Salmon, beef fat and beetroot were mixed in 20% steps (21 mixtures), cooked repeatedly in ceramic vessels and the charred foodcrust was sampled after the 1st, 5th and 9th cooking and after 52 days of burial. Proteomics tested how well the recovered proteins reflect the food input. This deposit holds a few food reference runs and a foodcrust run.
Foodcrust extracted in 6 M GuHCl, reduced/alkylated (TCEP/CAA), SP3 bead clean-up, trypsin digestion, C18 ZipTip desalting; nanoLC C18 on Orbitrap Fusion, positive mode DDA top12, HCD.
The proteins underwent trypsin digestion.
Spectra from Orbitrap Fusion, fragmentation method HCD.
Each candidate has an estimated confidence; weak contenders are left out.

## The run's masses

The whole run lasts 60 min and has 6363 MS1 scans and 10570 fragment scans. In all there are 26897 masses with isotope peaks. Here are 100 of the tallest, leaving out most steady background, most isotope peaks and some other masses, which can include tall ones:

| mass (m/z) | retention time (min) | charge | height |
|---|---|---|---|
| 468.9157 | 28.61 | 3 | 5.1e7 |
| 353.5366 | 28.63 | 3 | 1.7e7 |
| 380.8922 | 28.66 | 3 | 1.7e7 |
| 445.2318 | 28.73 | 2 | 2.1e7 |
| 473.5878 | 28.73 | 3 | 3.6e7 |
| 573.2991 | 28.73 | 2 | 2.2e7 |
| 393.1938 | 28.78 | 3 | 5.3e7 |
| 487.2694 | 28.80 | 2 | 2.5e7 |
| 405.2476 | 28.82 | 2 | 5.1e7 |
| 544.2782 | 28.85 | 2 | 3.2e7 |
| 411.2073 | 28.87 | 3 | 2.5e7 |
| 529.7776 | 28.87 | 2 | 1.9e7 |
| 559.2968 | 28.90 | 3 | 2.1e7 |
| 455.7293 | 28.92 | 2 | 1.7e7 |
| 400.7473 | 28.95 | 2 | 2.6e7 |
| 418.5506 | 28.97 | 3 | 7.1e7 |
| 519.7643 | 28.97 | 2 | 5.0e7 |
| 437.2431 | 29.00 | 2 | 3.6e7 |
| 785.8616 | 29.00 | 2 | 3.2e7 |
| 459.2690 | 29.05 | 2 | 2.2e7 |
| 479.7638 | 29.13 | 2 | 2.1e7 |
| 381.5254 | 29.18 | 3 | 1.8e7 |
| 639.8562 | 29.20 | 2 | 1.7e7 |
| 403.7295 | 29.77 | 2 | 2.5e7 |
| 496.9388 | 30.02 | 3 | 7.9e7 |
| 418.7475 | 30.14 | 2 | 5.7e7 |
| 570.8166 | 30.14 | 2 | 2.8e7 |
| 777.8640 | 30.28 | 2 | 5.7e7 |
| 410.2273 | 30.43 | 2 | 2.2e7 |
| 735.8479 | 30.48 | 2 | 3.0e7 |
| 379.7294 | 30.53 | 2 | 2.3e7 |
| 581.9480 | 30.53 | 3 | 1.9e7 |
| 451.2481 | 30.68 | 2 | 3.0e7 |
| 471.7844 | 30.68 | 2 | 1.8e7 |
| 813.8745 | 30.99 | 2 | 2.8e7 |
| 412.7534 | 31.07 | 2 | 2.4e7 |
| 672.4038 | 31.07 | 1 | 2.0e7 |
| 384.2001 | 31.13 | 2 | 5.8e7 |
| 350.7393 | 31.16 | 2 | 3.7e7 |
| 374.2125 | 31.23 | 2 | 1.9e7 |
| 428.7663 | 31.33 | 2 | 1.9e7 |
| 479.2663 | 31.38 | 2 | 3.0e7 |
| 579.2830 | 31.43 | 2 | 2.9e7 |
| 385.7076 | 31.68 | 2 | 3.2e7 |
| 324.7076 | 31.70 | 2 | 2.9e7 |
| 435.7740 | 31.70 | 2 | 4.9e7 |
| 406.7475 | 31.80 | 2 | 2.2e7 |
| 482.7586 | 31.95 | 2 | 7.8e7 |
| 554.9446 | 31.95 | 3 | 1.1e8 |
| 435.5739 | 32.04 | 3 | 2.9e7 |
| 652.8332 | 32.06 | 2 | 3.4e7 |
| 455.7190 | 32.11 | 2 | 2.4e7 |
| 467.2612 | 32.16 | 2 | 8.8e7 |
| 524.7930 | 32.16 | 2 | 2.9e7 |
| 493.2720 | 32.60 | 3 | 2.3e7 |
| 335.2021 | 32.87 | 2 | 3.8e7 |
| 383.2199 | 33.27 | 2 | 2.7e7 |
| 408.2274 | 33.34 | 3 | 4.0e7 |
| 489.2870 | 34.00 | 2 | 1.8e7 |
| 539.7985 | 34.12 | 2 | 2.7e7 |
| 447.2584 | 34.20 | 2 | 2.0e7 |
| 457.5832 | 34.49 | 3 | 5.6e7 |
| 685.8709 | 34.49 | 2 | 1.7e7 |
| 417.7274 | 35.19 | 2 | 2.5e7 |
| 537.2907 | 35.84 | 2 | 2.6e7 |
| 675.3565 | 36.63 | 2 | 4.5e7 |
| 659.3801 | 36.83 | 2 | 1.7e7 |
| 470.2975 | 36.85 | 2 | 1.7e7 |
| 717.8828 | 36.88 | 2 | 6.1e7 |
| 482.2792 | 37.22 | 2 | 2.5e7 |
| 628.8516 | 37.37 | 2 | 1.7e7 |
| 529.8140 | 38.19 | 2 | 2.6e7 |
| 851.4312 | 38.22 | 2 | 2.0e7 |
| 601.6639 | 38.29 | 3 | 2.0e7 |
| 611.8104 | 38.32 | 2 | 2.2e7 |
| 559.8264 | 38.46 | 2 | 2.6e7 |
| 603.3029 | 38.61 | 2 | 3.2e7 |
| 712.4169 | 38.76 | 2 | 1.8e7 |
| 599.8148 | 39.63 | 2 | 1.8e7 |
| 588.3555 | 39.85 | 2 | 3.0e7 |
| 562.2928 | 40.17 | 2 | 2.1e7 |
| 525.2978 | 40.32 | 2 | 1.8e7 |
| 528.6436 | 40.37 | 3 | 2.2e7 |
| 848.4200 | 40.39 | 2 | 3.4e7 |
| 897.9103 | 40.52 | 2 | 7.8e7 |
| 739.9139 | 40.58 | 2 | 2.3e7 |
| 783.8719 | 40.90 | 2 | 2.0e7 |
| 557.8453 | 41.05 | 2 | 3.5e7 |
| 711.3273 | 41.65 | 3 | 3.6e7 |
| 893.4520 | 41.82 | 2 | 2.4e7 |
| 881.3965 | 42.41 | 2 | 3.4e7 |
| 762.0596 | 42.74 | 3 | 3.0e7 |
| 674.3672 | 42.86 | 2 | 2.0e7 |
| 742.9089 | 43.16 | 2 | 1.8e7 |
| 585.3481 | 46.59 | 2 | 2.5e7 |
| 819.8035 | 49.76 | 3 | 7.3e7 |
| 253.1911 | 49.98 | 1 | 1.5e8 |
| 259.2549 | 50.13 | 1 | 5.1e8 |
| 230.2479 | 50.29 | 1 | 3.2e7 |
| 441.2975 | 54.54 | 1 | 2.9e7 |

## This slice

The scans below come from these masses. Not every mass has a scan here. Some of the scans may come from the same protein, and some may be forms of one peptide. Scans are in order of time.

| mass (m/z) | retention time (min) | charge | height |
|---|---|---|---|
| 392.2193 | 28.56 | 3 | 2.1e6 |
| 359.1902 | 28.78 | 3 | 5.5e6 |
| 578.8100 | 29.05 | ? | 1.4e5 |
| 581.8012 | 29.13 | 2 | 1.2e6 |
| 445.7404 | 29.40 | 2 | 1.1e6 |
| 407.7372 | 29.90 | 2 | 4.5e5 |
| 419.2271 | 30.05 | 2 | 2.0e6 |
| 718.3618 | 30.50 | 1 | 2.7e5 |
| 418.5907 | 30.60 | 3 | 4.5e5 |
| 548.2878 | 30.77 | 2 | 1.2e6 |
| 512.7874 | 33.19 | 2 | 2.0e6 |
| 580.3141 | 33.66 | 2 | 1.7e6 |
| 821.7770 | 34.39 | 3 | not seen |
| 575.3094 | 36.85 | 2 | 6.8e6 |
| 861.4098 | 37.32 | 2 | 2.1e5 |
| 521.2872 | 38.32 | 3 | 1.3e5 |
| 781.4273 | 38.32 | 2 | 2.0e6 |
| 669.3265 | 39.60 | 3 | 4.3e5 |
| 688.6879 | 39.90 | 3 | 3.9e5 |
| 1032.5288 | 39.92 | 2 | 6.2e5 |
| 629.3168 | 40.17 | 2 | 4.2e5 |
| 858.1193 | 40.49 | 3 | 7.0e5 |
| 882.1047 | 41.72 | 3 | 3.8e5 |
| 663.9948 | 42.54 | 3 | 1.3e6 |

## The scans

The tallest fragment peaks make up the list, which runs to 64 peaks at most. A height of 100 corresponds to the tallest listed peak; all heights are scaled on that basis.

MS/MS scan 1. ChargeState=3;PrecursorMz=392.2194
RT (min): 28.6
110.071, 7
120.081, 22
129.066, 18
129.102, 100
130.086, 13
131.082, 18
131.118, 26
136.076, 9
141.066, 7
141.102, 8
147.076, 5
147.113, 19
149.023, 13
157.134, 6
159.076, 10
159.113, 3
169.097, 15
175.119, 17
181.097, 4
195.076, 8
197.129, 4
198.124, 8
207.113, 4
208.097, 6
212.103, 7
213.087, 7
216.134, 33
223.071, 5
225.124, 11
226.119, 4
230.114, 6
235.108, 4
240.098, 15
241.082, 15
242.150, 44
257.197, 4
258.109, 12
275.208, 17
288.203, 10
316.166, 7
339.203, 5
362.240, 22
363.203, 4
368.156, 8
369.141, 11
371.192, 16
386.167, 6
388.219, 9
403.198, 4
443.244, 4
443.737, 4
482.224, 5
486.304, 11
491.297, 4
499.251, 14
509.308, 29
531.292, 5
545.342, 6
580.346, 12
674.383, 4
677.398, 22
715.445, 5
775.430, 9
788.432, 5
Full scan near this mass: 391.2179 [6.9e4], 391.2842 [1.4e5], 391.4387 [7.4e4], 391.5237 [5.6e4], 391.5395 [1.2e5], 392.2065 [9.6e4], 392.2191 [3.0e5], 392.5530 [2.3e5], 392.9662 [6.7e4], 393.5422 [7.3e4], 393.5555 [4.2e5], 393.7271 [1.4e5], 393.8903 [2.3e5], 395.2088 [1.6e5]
What each peak is: {"y(1) +R": 175.119, "y(2) +I": 288.203, "y(4) +KE": 545.342, "y(5) +E": 674.383, "y(6) +T": 775.430, "y(6)(2+)": 388.219, "b(2) +SA": 159.076, "y(7)-H2O(2+)": 443.244, "y(7)-NH3(2+)": 443.737, "b(2)-H2O": 141.066, "b(7)-NH3(2+)": 371.192, "a(2)": 131.082}
Peptide candidates:
- SALQTEKEIR, 90%

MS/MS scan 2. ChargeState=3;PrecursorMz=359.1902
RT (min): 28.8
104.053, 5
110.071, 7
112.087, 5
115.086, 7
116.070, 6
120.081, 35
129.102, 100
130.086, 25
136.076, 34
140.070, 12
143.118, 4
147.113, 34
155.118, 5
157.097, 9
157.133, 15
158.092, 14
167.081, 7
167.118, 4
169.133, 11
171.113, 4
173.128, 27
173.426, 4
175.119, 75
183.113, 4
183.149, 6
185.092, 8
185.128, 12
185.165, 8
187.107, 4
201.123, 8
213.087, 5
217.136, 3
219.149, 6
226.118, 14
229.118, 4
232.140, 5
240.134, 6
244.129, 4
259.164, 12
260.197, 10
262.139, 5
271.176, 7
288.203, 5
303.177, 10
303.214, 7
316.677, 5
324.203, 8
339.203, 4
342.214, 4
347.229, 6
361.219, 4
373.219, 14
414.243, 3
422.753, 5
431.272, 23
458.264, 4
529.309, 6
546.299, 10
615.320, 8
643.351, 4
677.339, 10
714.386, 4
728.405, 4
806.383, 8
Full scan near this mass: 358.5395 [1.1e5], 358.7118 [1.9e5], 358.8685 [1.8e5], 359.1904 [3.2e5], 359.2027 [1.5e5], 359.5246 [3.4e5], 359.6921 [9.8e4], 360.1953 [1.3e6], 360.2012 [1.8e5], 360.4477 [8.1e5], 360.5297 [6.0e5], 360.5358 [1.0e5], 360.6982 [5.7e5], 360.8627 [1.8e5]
What each peak is: {"y(1) +R": 175.119, "y(2) +G": 232.140, "y(3) +A": 303.177, "y(4) +K": 431.272, "y(5) +D": 546.299, "y(6) +M": 677.339, "y(7) +E": 806.383, "b(2) +IG": 171.113, "y(1)-NH3": 158.092, "y(4)-NH3": 414.243, "a(2)": 143.118, "imm(M)": 104.053, "imm(R-NH3)": 112.087}
Peptide candidates:
- IGVEMDKAGR, 99%

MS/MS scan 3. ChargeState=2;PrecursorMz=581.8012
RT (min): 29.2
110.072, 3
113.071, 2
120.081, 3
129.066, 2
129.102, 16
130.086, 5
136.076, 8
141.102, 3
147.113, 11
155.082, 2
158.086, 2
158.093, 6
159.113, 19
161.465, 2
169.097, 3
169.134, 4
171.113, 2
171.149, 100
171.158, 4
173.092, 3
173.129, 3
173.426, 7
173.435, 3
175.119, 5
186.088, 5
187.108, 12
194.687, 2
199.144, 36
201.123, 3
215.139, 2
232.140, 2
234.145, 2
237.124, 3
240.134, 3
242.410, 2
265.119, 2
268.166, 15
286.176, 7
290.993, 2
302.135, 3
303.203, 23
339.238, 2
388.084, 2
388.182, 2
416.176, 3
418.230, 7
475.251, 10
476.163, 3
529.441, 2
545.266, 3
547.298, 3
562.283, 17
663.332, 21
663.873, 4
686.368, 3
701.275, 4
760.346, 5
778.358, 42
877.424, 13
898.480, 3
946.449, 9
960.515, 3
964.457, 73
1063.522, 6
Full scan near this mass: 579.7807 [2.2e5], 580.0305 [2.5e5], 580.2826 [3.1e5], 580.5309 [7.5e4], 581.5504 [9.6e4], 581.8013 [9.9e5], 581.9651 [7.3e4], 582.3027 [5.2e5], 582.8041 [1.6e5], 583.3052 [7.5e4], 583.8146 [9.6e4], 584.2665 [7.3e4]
What each peak is: {"y(1) +K": 147.113, "y(3) +GV": 303.203, "y(4) +D": 418.230, "y(5) +G": 475.251, "y(6) +S": 562.283, "y(7) +T": 663.332, "y(8) +D": 778.358, "y(9) +V": 877.424, "y(10) +S": 964.457, "y(11) +V": 1063.522, "b(2) +VV": 199.144, "b(3) +S": 286.176, "y(1)-H2O": 129.102, "y(1)-NH3": 130.086, "y(8)-H2O": 760.346, "y(10)-H2O": 946.449, "b(3)-H2O": 268.166, "a(2)": 171.149, "internal VS-CO": 159.113, "internal VS-H2O": 169.097, "internal VS": 187.108, "internal SVD": 302.135}
Peptide candidates:
- VVSVDTSGDGVK, 99%

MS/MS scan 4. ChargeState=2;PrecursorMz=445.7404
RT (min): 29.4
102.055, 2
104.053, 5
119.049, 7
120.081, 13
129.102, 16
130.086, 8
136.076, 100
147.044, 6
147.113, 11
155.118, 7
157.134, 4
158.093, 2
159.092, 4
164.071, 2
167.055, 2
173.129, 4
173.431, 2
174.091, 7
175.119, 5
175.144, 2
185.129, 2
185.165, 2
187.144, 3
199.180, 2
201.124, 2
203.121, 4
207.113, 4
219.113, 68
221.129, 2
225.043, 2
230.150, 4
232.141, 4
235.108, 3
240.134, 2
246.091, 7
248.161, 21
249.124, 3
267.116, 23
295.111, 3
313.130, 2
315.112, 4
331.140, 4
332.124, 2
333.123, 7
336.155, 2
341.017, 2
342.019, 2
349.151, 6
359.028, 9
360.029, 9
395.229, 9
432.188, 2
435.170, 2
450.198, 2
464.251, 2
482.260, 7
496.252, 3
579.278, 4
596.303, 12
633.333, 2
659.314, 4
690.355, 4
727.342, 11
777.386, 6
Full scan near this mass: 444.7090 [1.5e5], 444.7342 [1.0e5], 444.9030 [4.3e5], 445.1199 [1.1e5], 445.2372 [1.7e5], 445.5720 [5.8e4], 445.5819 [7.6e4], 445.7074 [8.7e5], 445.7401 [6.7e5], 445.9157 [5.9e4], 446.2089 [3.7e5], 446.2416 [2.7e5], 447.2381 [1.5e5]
What each peak is: {"y(1) +R": 175.119, "y(4) +SYA": 496.252, "y(6) +PP": 690.355, "y(7) +S": 777.386, "b(2) +IS": 201.124, "b(4) +PP": 395.229, "b(5) +S": 482.260, "y(1)-NH3": 158.093, "b(5)-H2O": 464.251, "a(2)": 173.129, "imm(Y)": 136.076}
Peptide candidates:
- ISPPSYAR, 55%

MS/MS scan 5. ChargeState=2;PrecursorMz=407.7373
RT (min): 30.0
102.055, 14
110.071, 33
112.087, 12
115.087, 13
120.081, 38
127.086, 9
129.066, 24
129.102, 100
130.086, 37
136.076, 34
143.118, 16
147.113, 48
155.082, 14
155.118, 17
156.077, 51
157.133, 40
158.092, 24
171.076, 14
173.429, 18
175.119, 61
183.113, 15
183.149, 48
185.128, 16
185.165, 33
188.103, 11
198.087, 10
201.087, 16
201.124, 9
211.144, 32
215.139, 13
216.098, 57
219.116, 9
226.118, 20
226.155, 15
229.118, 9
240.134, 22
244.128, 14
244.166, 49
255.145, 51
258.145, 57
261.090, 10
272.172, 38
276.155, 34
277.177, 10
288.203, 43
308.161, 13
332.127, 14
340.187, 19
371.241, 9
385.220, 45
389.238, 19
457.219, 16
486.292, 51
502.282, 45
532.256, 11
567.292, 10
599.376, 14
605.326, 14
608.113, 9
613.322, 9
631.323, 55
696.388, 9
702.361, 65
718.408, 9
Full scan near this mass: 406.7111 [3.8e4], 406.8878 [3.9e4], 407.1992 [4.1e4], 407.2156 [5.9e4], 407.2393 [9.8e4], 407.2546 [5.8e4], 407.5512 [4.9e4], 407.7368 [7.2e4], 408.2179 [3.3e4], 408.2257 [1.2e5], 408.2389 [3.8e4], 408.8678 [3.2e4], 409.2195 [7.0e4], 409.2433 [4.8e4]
What each peak is: {"y(1) +K": 147.113, "y(2) +E": 276.155, "y(3) +I": 389.238, "y(4) +P": 486.292, "y(5) +I": 599.376, "b(2) +TN": 216.098, "y(1)-H2O": 129.102, "y(1)-NH3": 130.086, "y(2)-H2O": 258.145, "y(6)-NH3": 696.388, "b(2)-H2O": 198.087, "a(2)": 188.103, "internal PIE": 340.187, "imm(E)": 102.055}
Peptide candidates:
- TNIPIEK, 45%
- TNLPLEK, 45%
These differ only by I and L, which have the same mass.

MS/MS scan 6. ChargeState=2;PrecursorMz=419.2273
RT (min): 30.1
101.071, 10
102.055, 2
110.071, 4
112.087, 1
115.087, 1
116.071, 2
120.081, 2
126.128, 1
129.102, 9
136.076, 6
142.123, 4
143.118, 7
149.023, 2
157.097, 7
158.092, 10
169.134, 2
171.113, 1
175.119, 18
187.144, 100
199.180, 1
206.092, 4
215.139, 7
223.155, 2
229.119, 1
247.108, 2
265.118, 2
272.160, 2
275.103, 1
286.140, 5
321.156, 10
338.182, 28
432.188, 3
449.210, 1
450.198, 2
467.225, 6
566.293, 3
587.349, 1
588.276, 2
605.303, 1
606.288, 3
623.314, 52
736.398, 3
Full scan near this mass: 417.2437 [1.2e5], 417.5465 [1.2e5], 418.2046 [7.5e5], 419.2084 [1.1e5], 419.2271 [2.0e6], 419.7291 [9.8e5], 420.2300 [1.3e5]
What each peak is: {"y(1) +R": 175.119, "y(2) +Y": 338.182, "y(3) +E": 467.225, "y(4) +V": 566.293, "y(5) +G": 623.314, "y(6) +L": 736.398, "b(2) +TL": 215.139, "b(3) +G": 272.160, "y(1)-NH3": 158.092, "y(2)-NH3": 321.156, "y(3)-H2O": 449.210, "y(3)-NH3": 450.198, "y(5)-H2O": 605.303, "y(5)-NH3": 606.288, "a(2)": 187.144, "internal GV-CO": 129.102, "internal LG-CO": 143.118, "internal GV": 157.097, "internal LG": 171.113, "internal VE": 229.119, "internal GVE": 286.140, "imm(E)": 102.055, "imm(R-NH3)": 112.087, "imm(Y)": 136.076}
Peptide candidates:
- TLGVEYR, 99%

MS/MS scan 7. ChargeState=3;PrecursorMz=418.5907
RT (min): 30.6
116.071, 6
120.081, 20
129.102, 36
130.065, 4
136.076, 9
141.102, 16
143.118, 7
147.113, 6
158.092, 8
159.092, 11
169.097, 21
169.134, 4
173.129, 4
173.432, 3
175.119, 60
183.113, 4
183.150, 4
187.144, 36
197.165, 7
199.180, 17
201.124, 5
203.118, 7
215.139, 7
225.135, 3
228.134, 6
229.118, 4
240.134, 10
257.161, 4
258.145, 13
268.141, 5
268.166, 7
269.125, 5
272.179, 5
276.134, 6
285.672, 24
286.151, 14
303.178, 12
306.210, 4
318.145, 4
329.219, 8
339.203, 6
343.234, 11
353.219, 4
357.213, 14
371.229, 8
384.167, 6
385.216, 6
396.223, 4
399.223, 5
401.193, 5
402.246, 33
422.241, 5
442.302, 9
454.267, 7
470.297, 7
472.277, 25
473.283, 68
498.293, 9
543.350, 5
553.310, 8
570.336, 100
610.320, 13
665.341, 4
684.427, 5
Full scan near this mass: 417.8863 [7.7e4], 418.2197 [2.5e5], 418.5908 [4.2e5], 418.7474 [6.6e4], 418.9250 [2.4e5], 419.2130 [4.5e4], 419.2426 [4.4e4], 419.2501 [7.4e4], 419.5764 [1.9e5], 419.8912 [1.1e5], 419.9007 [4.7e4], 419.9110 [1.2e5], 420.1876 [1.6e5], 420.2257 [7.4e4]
What each peak is: {"y(1) +R": 175.119, "y(2) +Q": 303.178, "y(3) +V": 402.246, "y(4) +A": 473.283, "y(5) +P": 570.336, "y(5)(2+)": 285.672, "b(2) +TI": 215.139, "b(3) +K": 343.234, "b(4) +E": 472.277, "b(6) +VL": 684.427, "y(1)-NH3": 158.092, "y(2)-NH3": 286.151, "y(3)-NH3": 385.216, "y(5)-NH3": 553.310, "b(4)-H2O": 454.267, "a(2)": 187.144, "internal PA-CO": 141.102, "internal PA": 169.097, "internal EV-CO": 201.124, "internal VQ": 228.134, "internal EV": 229.118, "internal KE-H2O": 240.134, "internal KE": 258.145, "internal PAV": 268.166, "internal KEV-H2O": 339.203, "internal IKE-H2O": 353.219, "internal KEV": 357.213, "internal IKE": 371.229, "internal PAVQ": 396.223, "internal IKEV": 470.297}
Peptide candidates:
- TIKEVLPAVQR, 99%

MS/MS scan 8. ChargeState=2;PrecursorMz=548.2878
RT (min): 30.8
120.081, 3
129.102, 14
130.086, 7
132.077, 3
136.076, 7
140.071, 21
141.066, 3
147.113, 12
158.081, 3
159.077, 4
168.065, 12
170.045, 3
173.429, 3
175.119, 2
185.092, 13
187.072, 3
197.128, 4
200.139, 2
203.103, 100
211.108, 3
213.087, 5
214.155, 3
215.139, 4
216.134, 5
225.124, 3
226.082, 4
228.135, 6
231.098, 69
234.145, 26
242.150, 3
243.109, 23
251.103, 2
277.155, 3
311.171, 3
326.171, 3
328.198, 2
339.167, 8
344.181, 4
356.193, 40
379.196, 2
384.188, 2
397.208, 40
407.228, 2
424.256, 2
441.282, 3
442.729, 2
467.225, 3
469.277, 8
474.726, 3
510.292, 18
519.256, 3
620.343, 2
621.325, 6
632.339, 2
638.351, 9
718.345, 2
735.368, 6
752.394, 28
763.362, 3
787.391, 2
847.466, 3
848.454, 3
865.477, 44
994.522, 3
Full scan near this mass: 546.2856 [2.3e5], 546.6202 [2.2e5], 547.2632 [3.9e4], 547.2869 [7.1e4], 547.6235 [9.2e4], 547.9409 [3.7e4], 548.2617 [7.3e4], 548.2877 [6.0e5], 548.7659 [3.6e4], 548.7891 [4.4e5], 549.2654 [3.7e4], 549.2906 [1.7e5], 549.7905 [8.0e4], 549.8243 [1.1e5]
What each peak is: {"y(1) +K": 147.113, "y(2) +S": 234.145, "y(3) +Y": 397.208, "y(4) +I": 510.292, "y(5) +Q": 638.351, "y(6) +N": 752.394, "y(7) +L": 865.477, "y(8) +E": 994.522, "b(2) +TE": 231.098, "b(3) +L": 344.181, "y(1)-H2O": 129.102, "y(1)-NH3": 130.086, "y(2)-H2O": 216.134, "y(3)-H2O": 379.196, "y(5)-H2O": 620.343, "y(5)-NH3": 621.325, "y(6)-NH3": 735.368, "y(7)-H2O": 847.466, "y(7)-NH3": 848.454, "b(2)-H2O": 213.087, "b(3)-H2O": 326.171, "a(2)": 203.103, "internal LN-CO": 200.139, "internal QI-CO": 214.155, "internal LN": 228.135, "internal QI": 242.150, "internal NQ": 243.109, "internal YS": 251.103, "internal IY": 277.155, "internal LNQ": 356.193, "internal LNQI": 469.277, "internal NQIY": 519.256, "imm(Y)": 136.076}
Peptide candidates:
- TELNQIYSK, 99%

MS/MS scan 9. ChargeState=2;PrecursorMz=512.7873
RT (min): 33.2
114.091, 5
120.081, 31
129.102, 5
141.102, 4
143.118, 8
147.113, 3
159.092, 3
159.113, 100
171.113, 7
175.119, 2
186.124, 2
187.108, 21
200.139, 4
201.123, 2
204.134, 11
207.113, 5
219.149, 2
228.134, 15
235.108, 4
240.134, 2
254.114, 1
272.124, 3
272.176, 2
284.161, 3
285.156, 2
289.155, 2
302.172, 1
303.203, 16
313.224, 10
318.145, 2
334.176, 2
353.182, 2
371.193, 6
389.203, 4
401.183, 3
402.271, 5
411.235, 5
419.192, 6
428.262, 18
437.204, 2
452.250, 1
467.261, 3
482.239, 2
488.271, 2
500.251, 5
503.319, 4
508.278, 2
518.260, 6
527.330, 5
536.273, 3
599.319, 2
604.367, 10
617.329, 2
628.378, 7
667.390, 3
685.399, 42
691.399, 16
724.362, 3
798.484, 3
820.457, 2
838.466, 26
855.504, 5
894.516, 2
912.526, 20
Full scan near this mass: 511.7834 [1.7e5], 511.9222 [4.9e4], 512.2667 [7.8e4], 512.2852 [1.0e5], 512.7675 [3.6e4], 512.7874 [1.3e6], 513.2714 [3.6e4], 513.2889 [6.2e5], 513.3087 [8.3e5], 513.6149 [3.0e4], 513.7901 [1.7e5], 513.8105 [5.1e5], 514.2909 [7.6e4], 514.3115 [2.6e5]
What each peak is: {"y(1) +K": 147.113, "y(2) +G": 204.134, "y(3) +V": 303.203, "y(4) +V": 402.271, "y(5) +T": 503.319, "y(6) +T": 604.367, "y(7) +S": 691.399, "y(8) +F": 838.466, "b(2) +SV": 187.108, "b(3) +F": 334.176, "y(1)-H2O": 129.102, "y(2)-H2O": 186.124, "y(8)-H2O": 820.457, "a(2)": 159.113, "internal TV": 201.123, "internal FS-CO": 207.113, "internal FS": 235.108, "internal TTV-H2O": 284.161, "internal TTV": 302.172, "internal STTV": 389.203, "internal FSTT": 437.204, "imm(F)": 120.081}
Peptide candidates:
- SVFSTTVVGK, 99%

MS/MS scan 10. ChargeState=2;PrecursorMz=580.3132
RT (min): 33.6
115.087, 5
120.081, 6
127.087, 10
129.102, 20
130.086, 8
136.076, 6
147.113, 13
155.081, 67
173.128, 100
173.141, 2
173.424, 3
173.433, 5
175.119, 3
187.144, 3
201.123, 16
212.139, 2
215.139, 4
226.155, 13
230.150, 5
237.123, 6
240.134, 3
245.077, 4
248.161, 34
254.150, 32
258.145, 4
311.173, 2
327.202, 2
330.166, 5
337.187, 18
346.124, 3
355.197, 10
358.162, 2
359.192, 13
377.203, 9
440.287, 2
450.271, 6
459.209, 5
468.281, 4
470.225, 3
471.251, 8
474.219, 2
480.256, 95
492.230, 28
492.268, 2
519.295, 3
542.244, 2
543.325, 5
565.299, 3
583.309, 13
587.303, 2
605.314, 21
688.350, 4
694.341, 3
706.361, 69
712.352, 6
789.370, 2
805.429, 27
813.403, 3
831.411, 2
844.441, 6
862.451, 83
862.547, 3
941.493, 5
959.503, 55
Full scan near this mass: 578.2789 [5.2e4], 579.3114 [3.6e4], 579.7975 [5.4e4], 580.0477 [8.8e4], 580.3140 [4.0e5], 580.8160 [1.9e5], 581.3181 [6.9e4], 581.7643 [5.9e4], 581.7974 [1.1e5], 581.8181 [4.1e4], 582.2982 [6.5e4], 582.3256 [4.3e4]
What each peak is: {"y(1) +K": 147.113, "y(2) +T": 248.161, "y(3) +E": 377.203, "y(4) +D": 492.230, "y(5) +I": 605.314, "y(6) +T": 706.361, "y(7) +V": 805.429, "y(8) +G": 862.451, "y(9) +P": 959.503, "y(9)(2+)": 480.256, "b(2) +SL": 201.123, "b(4) +PG": 355.197, "y(1)-H2O": 129.102, "y(1)-NH3": 130.086, "y(2)-H2O": 230.150, "y(3)-H2O": 359.192, "y(4)-H2O": 474.219, "y(5)-H2O": 587.303, "y(6)-H2O": 688.350, "y(8)-H2O": 844.441, "y(9)-H2O": 941.493, "y(9)-H2O(2+)": 471.251, "b(4)-H2O": 337.187, "a(2)": 173.128, "a(4)": 327.202, "internal PG-CO": 127.087, "internal PG": 155.081, "internal TI-CO": 187.144, "internal TI": 215.139, "internal GVT-H2O": 240.134, "internal DE": 245.077, "internal PGV": 254.150, "internal GVT": 258.145, "internal TID": 330.166, "internal DET": 346.124, "internal IDE": 358.162, "internal TIDE": 459.209, "internal PGVTI": 468.281, "internal PGVTID": 583.309}
Peptide candidates:
- SLPGVTIDETK, 99%

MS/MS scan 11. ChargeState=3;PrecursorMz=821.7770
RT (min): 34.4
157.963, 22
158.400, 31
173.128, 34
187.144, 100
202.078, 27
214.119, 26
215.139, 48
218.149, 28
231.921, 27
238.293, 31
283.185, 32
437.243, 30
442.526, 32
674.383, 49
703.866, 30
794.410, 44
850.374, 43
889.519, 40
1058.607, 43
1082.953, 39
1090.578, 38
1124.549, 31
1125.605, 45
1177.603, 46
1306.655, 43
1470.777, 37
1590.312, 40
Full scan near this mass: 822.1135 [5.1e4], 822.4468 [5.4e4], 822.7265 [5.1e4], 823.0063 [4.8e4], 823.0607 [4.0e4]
What each peak is: {"y(2) +AK": 218.149, "y(6)": 674.383, "y(10)": 1090.578, "y(11) +S": 1177.603, "y(12) +E": 1306.655, "b(2) +TL": 215.139, "b(10)": 1058.607, "a(2)": 187.144}
Peptide candidates:
- TLTGKTITLEVESSDTIDNVKAK, 90%

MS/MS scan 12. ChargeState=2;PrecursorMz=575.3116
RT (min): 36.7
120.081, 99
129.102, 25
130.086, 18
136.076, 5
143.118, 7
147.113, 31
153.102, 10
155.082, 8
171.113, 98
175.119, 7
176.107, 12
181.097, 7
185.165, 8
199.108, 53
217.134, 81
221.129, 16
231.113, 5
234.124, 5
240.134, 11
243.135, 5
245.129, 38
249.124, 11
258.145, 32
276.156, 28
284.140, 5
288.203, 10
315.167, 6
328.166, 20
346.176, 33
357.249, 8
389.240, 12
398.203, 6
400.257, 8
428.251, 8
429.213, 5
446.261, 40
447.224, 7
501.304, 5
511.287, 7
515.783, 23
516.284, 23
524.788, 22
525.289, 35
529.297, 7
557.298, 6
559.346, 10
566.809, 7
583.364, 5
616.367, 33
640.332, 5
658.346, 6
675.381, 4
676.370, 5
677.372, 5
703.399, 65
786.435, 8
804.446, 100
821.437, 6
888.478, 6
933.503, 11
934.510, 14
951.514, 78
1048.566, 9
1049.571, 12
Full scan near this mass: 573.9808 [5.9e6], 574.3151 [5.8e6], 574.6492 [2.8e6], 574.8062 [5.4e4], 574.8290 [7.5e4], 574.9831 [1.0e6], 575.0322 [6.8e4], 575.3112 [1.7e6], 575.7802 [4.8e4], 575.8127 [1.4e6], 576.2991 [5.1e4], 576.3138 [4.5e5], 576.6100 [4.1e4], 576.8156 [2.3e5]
What each peak is: {"y(1) +K": 147.113, "y(2) +E": 276.156, "y(3) +L": 389.240, "y(4) +G": 446.261, "y(5) +L": 559.346, "y(6) +G": 616.367, "y(7) +S": 703.399, "y(8) +T": 804.446, "y(9) +F": 951.514, "y(10) +P": 1048.566, "y(10)(2+)": 524.788, "b(2) +TP": 199.108, "b(3) +F": 346.176, "b(4) +T": 447.224, "y(1)-H2O": 129.102, "y(1)-NH3": 130.086, "y(2)-H2O": 258.145, "y(4)-H2O": 428.251, "y(8)-H2O": 786.435, "y(9)-H2O": 933.503, "y(10)-H2O(2+)": 515.783, "b(2)-H2O": 181.097, "b(3)-H2O": 328.166, "b(4)-H2O": 429.213, "a(2)": 171.113, "internal PF-CO": 217.134, "internal FT-CO": 221.129, "internal FT-H2O": 231.113, "internal LE": 243.135, "internal PF": 245.129, "internal FT": 249.124, "internal SGLG": 315.167, "imm(F)": 120.081, "y(10)-H2O(2+)+i": 516.284}
Peptide candidates:
- TPFTSGLGLEK, 99%

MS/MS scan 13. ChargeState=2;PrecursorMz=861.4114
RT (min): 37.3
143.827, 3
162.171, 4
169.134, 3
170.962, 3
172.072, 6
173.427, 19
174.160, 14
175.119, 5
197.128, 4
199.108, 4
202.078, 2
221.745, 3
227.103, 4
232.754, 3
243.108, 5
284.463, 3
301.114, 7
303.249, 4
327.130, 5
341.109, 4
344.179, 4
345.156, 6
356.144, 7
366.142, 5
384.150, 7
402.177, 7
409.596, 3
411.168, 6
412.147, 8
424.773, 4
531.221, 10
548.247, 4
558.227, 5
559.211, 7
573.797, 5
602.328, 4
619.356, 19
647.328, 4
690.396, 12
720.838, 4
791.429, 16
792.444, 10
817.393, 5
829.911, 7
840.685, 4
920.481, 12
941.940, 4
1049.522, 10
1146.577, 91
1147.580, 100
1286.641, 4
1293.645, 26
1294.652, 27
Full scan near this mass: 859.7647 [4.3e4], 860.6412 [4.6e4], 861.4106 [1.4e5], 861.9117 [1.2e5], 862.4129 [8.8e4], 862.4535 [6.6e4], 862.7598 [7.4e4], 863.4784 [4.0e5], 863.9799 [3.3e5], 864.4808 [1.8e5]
What each peak is: no ion series assigned
Peptide candidates: none found

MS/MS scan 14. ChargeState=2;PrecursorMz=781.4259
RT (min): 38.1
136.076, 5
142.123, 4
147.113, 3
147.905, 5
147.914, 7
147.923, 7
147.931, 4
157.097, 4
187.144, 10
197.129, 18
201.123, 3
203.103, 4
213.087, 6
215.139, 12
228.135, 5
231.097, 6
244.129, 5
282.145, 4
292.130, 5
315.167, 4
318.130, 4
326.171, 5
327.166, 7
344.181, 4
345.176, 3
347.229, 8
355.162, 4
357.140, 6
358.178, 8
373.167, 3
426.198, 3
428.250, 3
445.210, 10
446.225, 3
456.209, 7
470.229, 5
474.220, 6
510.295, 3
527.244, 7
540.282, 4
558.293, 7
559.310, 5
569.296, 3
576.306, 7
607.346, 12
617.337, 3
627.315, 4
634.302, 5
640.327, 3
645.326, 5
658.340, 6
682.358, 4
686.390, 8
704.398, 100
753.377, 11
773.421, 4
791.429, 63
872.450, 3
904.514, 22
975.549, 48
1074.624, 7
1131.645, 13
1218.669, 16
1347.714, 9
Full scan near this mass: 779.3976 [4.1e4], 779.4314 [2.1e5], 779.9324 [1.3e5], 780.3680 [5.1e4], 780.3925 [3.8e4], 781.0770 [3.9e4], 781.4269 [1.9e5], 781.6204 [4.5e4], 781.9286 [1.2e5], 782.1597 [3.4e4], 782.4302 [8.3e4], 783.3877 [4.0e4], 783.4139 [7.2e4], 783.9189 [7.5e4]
What each peak is: {"y(1) +K": 147.113, "y(3) +SL": 347.229, "y(4) +Y": 510.295, "y(5) +P": 607.346, "y(6) +P": 704.398, "y(7) +S": 791.429, "y(8) +I": 904.514, "y(9) +A": 975.549, "y(10) +V": 1074.624, "y(11) +G": 1131.645, "y(12) +S": 1218.669, "y(13) +E": 1347.714, "b(2) +IT": 215.139, "b(3) +E": 344.181, "b(7)": 658.340, "y(6)-H2O": 686.390, "y(7)-H2O": 773.421, "b(2)-H2O": 197.129, "b(3)-H2O": 326.171, "b(5)-H2O": 470.229, "b(6)-H2O": 569.296, "b(7)-H2O": 640.327, "a(2)": 187.144, "internal GV": 157.097, "internal IS": 201.123, "internal TE-CO": 203.103, "internal TE-H2O": 213.087, "internal GVA": 228.135, "internal TE": 231.097, "internal SGV": 244.129, "internal SPP": 282.145, "internal SGVA": 315.167, "internal TES": 318.130, "internal PPY": 358.178, "internal SPPY": 445.210, "internal PPYSL": 558.293, "imm(Y)": 136.076}
Peptide candidates:
- ITESGVAISPPYSLK, 99%

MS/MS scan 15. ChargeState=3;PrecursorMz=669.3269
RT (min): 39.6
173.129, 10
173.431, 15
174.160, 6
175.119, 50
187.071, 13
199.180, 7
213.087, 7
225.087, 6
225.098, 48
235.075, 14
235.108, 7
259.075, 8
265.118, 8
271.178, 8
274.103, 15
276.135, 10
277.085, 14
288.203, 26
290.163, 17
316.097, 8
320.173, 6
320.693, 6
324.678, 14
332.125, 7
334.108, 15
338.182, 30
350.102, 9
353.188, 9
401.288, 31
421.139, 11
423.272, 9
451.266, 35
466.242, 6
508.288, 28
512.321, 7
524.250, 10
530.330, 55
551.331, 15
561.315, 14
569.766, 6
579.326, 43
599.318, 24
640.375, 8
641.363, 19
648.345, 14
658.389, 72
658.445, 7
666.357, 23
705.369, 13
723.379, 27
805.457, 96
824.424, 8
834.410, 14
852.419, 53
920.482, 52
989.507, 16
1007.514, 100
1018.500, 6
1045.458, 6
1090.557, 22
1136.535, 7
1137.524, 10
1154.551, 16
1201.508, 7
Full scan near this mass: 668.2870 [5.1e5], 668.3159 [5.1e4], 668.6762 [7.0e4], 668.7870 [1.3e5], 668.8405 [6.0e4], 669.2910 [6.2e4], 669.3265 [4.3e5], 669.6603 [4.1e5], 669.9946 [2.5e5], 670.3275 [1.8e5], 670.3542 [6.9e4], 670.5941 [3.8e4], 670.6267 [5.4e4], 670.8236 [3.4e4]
What each peak is: {"y(1) +R": 175.119, "y(2) +L": 288.203, "y(3) +L": 401.288, "y(4) +E": 530.330, "y(5) +Q": 658.389, "y(6) +F": 805.457, "y(7) +D": 920.482, "y(8) +S": 1007.514, "y(9) +M[+15.9949]": 1154.551, "b(2) +HS": 225.098, "b(3) +L": 338.182, "b(4) +I": 451.266, "b(5) +G": 508.288, "b(6) +A": 579.326, "b(6)(2+)": 290.163, "b(7) +S": 666.357, "b(8) +G": 723.379, "b(9) +E": 852.419, "b(12) +M[+15.9949]SD": 1201.508, "y(2)-NH3": 271.178, "y(4)-H2O": 512.321, "y(5)-H2O": 640.375, "y(5)-NH3": 641.363, "y(5)-H2O(2+)": 320.693, "y(8)-H2O": 989.507, "y(9)-CH4SO": 1090.557, "y(9)-H2O": 1136.535, "y(9)-NH3": 1137.524, "b(3)-H2O": 320.173, "b(6)-H2O": 561.315, "b(7)-H2O": 648.345, "b(7)-H2O(2+)": 324.678, "b(8)-H2O": 705.369, "b(8)-H2O(2+)": 353.188, "b(9)-H2O": 834.410, "a(4)": 423.272, "a(6)": 551.331, "a(9)": 824.424, "internal GE": 187.071, "internal M[+15.9949]S": 235.075, "internal EM[+15.9949]-H2O": 259.075, "internal SGE": 274.103, "internal FQ": 276.135, "internal EM[+15.9949]": 277.085, "internal GEM[+15.9949]-H2O": 316.097, "internal GEM[+15.9949]": 334.108, "internal M[+15.9949]SD": 350.102, "internal SGEM[+15.9949]": 421.139}
Peptide candidates:
- HSLIGASGEM[+15.9949]SDFQELLR, 99%

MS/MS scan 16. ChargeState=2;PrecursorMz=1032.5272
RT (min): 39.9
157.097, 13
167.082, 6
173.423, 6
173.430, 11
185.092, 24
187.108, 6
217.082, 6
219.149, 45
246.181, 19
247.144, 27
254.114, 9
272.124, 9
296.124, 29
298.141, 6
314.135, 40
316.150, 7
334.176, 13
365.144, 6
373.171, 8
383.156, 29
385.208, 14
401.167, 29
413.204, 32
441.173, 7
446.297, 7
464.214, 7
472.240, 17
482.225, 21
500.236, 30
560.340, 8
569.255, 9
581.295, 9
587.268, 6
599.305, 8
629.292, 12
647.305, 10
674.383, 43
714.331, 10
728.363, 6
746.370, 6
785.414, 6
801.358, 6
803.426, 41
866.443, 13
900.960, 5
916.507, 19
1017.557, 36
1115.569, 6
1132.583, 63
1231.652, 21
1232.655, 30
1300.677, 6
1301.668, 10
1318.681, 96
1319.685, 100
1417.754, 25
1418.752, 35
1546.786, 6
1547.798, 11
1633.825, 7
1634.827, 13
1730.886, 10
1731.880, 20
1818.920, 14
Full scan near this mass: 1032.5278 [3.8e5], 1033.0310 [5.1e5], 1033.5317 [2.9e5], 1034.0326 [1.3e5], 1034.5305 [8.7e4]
What each peak is: {"y(2) +VK": 246.181, "y(4) +TV": 446.297, "y(5) +N": 560.340, "y(7) +GG": 674.383, "y(8) +E": 803.426, "y(9) +I": 916.507, "y(10) +T": 1017.557, "y(11) +D": 1132.583, "y(12) +V": 1231.652, "y(13) +S": 1318.681, "y(14) +V": 1417.754, "y(15) +E": 1546.786, "y(16) +S": 1633.825, "y(17) +P": 1730.886, "b(2) +FV": 247.144, "b(3) +S": 334.176, "b(6) +PSE": 647.305, "b(7) +V": 746.370, "y(8)-H2O": 785.414, "y(13)-H2O": 1300.677, "y(13)-NH3": 1301.668, "b(6)-H2O": 629.292, "b(7)-H2O": 728.363, "a(2)": 219.149, "internal SP-CO": 157.097, "internal SP-H2O": 167.082, "internal SP": 185.092, "internal VS": 187.108, "internal SE": 217.082, "internal SPS-H2O": 254.114, "internal SPS": 272.124, "internal PSE-H2O": 296.124, "internal SEV-H2O": 298.141, "internal PSE": 314.135, "internal SEV": 316.150, "internal SPSE": 401.167, "internal PSEV": 413.204, "internal PSEVS": 500.236, "internal PSEVSV": 599.305, "y(12)+i": 1232.655, "y(13)+i": 1319.685, "y(14)+i": 1418.752, "y(15)+i": 1547.798, "y(16)+i": 1634.827, "y(17)+i": 1731.880}
Peptide candidates:
- FVSPSEVSVDTIEGGNTVVK, 99%

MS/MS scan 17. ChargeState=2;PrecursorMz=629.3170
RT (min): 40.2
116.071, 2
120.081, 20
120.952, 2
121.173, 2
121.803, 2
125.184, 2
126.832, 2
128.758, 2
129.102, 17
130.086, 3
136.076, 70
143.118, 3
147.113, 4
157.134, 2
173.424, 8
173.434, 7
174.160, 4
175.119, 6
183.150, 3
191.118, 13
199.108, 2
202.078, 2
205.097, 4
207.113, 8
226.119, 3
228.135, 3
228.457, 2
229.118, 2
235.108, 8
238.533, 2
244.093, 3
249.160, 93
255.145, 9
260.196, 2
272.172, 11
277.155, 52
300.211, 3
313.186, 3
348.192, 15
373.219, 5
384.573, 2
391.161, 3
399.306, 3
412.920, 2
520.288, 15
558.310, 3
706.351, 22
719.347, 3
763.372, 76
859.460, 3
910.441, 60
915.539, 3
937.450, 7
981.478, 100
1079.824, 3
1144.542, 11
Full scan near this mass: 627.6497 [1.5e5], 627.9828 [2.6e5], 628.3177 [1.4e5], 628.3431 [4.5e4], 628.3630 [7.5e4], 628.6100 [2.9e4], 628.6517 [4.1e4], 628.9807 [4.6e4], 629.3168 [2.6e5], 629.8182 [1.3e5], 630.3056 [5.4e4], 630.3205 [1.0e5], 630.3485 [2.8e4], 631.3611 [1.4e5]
What each peak is: {"y(1) +R": 175.119, "y(2) +P": 272.172, "y(3) +T": 373.219, "y(4) +F": 520.288, "y(6) +GE": 706.351, "y(7) +G": 763.372, "y(8) +F": 910.441, "y(9) +A": 981.478, "y(10) +Y": 1144.542, "b(2) +LY": 277.155, "b(3) +A": 348.192, "y(2)-NH3": 255.145, "a(2)": 249.160, "internal TP": 199.108, "internal FG": 205.097, "internal YA-CO": 207.113, "internal YA": 235.108, "internal GGE": 244.093, "internal FGGE": 391.161, "imm(F)": 120.081, "imm(Y)": 136.076}
Peptide candidates:
- LYAFGGEFTPR, 99%

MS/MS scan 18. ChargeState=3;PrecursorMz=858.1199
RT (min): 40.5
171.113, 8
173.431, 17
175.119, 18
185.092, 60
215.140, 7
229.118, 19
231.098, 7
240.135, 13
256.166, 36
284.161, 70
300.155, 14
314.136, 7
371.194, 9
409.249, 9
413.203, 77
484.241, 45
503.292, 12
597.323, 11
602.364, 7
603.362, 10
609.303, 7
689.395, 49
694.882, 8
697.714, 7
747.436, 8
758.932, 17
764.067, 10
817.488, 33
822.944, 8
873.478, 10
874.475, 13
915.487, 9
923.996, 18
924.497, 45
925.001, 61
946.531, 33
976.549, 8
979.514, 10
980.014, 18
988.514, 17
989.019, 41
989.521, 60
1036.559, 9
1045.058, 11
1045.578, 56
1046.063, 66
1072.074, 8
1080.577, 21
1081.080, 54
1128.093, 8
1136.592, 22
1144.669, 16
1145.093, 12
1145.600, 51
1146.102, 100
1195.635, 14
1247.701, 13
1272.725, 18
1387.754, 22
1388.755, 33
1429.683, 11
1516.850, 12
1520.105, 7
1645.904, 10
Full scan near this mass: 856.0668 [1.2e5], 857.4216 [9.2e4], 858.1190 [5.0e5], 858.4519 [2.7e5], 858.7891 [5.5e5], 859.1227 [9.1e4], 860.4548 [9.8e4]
What each peak is: no ion series assigned
Peptide candidates: no reliable match

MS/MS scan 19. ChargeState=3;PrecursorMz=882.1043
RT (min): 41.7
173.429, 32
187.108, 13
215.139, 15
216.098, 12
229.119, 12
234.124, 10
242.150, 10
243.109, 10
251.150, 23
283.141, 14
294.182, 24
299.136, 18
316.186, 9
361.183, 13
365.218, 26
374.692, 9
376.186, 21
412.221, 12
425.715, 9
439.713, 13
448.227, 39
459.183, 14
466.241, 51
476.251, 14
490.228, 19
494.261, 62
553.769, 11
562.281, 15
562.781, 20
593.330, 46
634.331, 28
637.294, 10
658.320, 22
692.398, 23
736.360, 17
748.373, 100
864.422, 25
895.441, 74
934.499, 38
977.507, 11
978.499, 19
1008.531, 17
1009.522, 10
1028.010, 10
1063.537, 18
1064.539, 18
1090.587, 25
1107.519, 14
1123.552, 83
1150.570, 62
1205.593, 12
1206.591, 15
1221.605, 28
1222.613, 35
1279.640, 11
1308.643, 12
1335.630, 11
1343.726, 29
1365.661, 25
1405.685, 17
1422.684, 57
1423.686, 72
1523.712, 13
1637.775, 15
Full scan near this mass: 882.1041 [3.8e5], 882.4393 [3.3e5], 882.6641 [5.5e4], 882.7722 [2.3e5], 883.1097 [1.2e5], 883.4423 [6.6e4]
What each peak is: {"y(2) +FK": 294.182, "y(3) +A": 365.218, "y(4) +E": 494.261, "b(2) +LH": 251.150, "b(5) +GGT": 466.241, "b(7) +PA": 634.331, "b(8) +N": 748.373, "b(8)(2+)": 374.692, "b(9) +F": 895.441, "b(9)(2+)": 448.227, "b(10) +L": 1008.531, "b(11) +D": 1123.552, "b(11)(2+)": 562.281, "b(12) +V": 1222.613, "b(13) +G": 1279.640, "y(4)-H2O": 476.251, "b(9)-NH3(2+)": 439.713, "b(11)-NH3(2+)": 553.769, "b(12)-NH3": 1205.593, "internal GGT": 216.098, "internal LD": 229.119, "internal GGGA": 243.109, "internal PAN": 283.141, "internal FLD": 376.186, "internal NFLD": 490.228, "internal PANFLD": 658.320, "b(11)(2+)+i": 562.781, "b(12)-NH3+i": 1206.591}
Peptide candidates:
- LHGGTPANFLDVGGGATAHQVM[+15.9949]EAFK picked at isotope +3, 90%

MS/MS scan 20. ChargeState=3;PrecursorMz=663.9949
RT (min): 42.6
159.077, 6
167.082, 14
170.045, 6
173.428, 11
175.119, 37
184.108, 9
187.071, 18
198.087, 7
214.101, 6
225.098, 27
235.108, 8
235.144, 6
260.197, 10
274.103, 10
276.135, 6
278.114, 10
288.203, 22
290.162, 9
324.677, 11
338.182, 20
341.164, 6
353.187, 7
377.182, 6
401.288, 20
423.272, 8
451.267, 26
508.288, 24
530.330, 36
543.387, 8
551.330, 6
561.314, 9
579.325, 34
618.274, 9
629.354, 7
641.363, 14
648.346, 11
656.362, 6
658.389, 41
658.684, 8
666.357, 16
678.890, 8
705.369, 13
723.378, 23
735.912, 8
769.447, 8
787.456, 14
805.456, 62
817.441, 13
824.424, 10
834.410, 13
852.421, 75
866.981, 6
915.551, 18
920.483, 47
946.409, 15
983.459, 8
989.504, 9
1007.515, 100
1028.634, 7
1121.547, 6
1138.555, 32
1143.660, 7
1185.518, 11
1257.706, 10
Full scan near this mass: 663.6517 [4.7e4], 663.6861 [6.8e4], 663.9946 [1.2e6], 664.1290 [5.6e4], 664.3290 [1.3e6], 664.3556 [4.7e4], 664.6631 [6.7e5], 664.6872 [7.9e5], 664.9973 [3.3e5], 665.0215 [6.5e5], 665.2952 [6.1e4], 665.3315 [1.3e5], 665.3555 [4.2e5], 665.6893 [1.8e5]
Compared with scan 15, the neutral mass is about 16.00 Da lighter. Recurring here: scan 15's y(1), y(2), y(3), y(4), y(5), y(6), y(7) and y(8). Shifted by that mass: that scan's b(12) to 1185.518, y(9) to 1138.555.
What each peak is: {"y(1) +R": 175.119, "y(2) +L": 288.203, "y(3) +L": 401.288, "y(4) +E": 530.330, "y(5) +Q": 658.389, "y(6) +F": 805.456, "y(7) +D": 920.483, "y(8) +S": 1007.515, "y(9) +M": 1138.555, "b(2) +HS": 225.098, "b(3) +L": 338.182, "b(4) +I": 451.267, "b(5) +G": 508.288, "b(6) +A": 579.325, "b(7) +S": 666.357, "b(8) +G": 723.378, "b(9) +E": 852.421, "b(10) +M": 983.459, "b(12) +SD": 1185.518, "y(5)-NH3": 641.363, "y(8)-H2O": 989.504, "b(6)-H2O": 561.314, "b(7)-H2O": 648.346, "b(7)-H2O(2+)": 324.677, "b(8)-H2O": 705.369, "b(8)-H2O(2+)": 353.187, "b(9)-H2O": 834.410, "a(4)": 423.272, "a(6)": 551.330, "a(9)": 824.424, "internal AS": 159.077, "internal GE": 187.071, "internal SGE": 274.103, "internal FQ": 276.135}
Peptide candidates:
- HSLIGASGEMSDFQELLR, 99%

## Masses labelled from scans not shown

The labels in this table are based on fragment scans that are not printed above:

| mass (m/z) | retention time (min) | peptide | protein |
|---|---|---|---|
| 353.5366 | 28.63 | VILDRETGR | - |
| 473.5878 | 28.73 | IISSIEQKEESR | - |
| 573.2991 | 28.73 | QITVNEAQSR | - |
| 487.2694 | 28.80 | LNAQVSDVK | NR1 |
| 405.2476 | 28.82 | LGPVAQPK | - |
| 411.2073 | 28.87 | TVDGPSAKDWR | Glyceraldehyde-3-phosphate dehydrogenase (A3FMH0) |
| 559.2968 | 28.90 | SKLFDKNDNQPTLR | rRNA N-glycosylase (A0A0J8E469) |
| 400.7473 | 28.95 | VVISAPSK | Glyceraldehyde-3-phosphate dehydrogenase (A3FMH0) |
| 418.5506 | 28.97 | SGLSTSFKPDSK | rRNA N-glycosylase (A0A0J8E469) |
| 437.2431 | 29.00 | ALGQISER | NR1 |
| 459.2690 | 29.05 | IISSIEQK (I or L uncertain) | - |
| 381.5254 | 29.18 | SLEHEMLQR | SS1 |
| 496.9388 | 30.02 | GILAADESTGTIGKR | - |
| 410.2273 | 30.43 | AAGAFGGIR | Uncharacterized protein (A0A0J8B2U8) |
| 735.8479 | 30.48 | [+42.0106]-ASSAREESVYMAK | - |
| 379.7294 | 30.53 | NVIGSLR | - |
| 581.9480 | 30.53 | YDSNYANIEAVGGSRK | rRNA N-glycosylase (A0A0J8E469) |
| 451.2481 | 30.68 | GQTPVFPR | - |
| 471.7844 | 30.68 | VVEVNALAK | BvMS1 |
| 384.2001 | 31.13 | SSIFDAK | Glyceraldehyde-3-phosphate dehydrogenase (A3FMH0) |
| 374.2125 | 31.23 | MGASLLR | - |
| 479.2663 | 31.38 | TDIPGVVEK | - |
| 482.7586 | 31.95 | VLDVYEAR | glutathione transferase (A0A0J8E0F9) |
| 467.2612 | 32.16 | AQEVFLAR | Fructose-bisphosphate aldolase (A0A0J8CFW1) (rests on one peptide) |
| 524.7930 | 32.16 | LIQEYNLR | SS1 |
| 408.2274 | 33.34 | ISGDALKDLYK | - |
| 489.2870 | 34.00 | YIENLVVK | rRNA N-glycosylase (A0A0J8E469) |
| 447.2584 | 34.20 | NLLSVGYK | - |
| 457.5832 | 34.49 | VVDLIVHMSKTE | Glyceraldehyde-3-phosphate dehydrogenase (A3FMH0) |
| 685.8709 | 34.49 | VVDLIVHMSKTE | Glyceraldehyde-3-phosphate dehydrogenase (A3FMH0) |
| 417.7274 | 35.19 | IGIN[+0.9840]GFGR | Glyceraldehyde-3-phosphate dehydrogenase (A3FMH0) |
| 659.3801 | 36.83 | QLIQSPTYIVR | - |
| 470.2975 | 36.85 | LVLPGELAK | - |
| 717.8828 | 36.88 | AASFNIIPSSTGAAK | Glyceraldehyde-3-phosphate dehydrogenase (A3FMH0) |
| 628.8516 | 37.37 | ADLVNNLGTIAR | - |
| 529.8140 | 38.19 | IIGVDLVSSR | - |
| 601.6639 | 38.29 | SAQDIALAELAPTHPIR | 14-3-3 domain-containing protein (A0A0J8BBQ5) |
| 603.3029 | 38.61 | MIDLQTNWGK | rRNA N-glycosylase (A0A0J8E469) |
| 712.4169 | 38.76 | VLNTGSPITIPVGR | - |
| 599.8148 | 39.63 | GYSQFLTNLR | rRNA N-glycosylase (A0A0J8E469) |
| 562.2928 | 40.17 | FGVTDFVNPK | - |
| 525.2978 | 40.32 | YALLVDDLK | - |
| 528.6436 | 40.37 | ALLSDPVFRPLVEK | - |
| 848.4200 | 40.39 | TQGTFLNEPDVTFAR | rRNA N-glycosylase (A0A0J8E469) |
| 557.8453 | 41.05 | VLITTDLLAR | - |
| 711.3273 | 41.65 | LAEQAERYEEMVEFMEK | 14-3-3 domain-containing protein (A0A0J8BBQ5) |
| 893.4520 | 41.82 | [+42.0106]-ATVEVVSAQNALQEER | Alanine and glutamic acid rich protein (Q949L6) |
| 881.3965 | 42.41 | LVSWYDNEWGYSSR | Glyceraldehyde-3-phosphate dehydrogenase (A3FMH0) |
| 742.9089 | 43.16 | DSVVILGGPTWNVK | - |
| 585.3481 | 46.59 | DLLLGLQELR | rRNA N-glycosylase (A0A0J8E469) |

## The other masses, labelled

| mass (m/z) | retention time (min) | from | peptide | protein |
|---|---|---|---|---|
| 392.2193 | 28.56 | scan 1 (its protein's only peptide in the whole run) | SALQTEKEIR | Methyltransferase type 11 domain-containing protein (A0A0J8CSA1) (rests on one peptide) |
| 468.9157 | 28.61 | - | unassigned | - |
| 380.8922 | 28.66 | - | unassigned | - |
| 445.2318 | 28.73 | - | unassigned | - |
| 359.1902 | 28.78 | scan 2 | IGVEMDKAGR | Dihydrolipoyl dehydrogenase (A0A0J8CTT4) |
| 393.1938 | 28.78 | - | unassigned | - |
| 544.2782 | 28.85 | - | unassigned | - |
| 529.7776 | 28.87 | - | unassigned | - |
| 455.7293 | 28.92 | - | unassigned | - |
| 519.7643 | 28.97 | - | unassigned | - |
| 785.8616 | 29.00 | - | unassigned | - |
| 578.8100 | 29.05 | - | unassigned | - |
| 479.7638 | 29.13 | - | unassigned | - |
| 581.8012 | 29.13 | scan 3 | VVSVDTSGDGVK | Dihydrolipoyl dehydrogenase (A0A0J8CTT4) |
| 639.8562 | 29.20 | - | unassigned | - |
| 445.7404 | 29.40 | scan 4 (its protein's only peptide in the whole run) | ISPPSYAR (uncertain) | CLASRP, if the peptide is right (rests on one peptide) |
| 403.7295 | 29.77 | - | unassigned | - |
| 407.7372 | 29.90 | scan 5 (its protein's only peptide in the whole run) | TNIPIEK (I or L uncertain) | TMEM17 (rests on one peptide) |
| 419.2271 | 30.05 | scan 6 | TLGVEYR | Dihydrolipoyl dehydrogenase (A0A0J8CTT4) |
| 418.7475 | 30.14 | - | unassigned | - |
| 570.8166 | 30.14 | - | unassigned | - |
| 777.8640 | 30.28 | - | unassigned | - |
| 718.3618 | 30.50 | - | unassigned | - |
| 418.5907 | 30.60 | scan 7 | TIKEVLPAVQR | Prefoldin subunit 2 (A0A0J8B4V4) |
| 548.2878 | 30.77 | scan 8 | TELNQIYSK | Prefoldin subunit 2 (A0A0J8B4V4) |
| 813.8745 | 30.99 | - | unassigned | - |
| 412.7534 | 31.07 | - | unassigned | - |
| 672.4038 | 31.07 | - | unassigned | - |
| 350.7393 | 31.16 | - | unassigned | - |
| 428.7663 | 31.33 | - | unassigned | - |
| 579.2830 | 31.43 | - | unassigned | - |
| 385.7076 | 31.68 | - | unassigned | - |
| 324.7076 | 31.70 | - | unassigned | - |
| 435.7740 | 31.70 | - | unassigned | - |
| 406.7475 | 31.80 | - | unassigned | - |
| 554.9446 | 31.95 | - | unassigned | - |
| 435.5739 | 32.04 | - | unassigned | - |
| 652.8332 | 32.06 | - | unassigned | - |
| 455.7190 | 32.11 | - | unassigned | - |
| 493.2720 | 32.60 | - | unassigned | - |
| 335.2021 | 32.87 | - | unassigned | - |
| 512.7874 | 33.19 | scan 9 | SVFSTTVVGK | Nitrile-specifier protein 5 (A0A0J8BM28) |
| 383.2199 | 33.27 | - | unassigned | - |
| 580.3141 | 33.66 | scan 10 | SLPGVTIDETK | Dihydrolipoyl dehydrogenase (A0A0J8CTT4) |
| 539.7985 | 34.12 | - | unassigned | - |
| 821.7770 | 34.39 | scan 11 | TLTGKTITLEVESSDTIDNVKAK | Ubiquitin-like domain-containing protein (A0A0J8B6U9) |
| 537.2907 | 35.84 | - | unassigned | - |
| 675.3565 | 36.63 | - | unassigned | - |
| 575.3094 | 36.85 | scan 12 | TPFTSGLGLEK | Dihydrolipoyl dehydrogenase (A0A0J8CTT4) |
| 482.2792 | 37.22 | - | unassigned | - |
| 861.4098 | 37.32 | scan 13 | unassigned | - |
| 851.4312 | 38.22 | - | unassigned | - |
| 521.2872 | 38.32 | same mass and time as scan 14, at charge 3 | ITESGVAISPPYSLK | Proteasome subunit beta (A0A0J8BFV0) |
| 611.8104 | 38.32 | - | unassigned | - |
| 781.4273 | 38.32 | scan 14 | ITESGVAISPPYSLK | Proteasome subunit beta (A0A0J8BFV0) |
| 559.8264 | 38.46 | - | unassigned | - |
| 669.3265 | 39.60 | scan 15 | HSLIGASGEM[+15.9949]SDFQELLR | Proteasome subunit beta (A0A0J8BFV0) |
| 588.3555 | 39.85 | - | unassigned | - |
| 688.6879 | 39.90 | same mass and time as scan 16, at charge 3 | FVSPSEVSVDTIEGGNTVVK | Dihydrolipoyl dehydrogenase (A0A0J8CTT4) |
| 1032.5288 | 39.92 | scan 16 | FVSPSEVSVDTIEGGNTVVK | Dihydrolipoyl dehydrogenase (A0A0J8CTT4) |
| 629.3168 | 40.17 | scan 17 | LYAFGGEFTPR | Nitrile-specifier protein 5 (A0A0J8BM28) |
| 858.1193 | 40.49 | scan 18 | unassigned | - |
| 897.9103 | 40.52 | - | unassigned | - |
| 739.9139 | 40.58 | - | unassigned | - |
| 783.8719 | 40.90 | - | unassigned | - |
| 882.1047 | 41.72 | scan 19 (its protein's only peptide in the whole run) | LHGGTPANFLDVGGGATAHQVM[+15.9949]EAFK picked at isotope +3 | Succinate--CoA ligase [ADP-forming] subunit beta, mitochondrial (A0A1S3NYZ3) (rests on one peptide) |
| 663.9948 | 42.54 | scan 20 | HSLIGASGEMSDFQELLR | Proteasome subunit beta (A0A0J8BFV0) |
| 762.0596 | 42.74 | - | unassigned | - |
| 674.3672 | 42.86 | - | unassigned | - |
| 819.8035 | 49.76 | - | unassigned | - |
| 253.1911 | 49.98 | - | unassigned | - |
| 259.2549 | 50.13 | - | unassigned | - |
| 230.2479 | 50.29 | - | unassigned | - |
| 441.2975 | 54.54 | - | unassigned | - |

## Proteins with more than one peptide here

- Scans 2, 3, 6, 10, 12 and 16: 6 peptides of Dihydrolipoyl dehydrogenase (BVRB_3g059720, A0A0J8CTT4). These scans cover residues 158-177, 191-201, 279-290, 316-336 and 411-417 of its 508 residues.
- Scans 7 and 8: 2 peptides of Prefoldin subunit 2 (BVRB_014340, A0A0J8B4V4). These scans cover residues 31-39 and 78-88 of its 153 residues.
- Scans 9 and 17: 2 peptides of Nitrile-specifier protein 5 (BVRB_9g206540, A0A0J8BM28). These scans cover residues 33-43 and 224-233 of its 327 residues.
- Scans 14, 15 and 20: 2 peptides of Proteasome subunit beta (BVRB_3g067850, A0A0J8BFV0). These scans cover residues 23-40 and 165-179 of its 198 residues.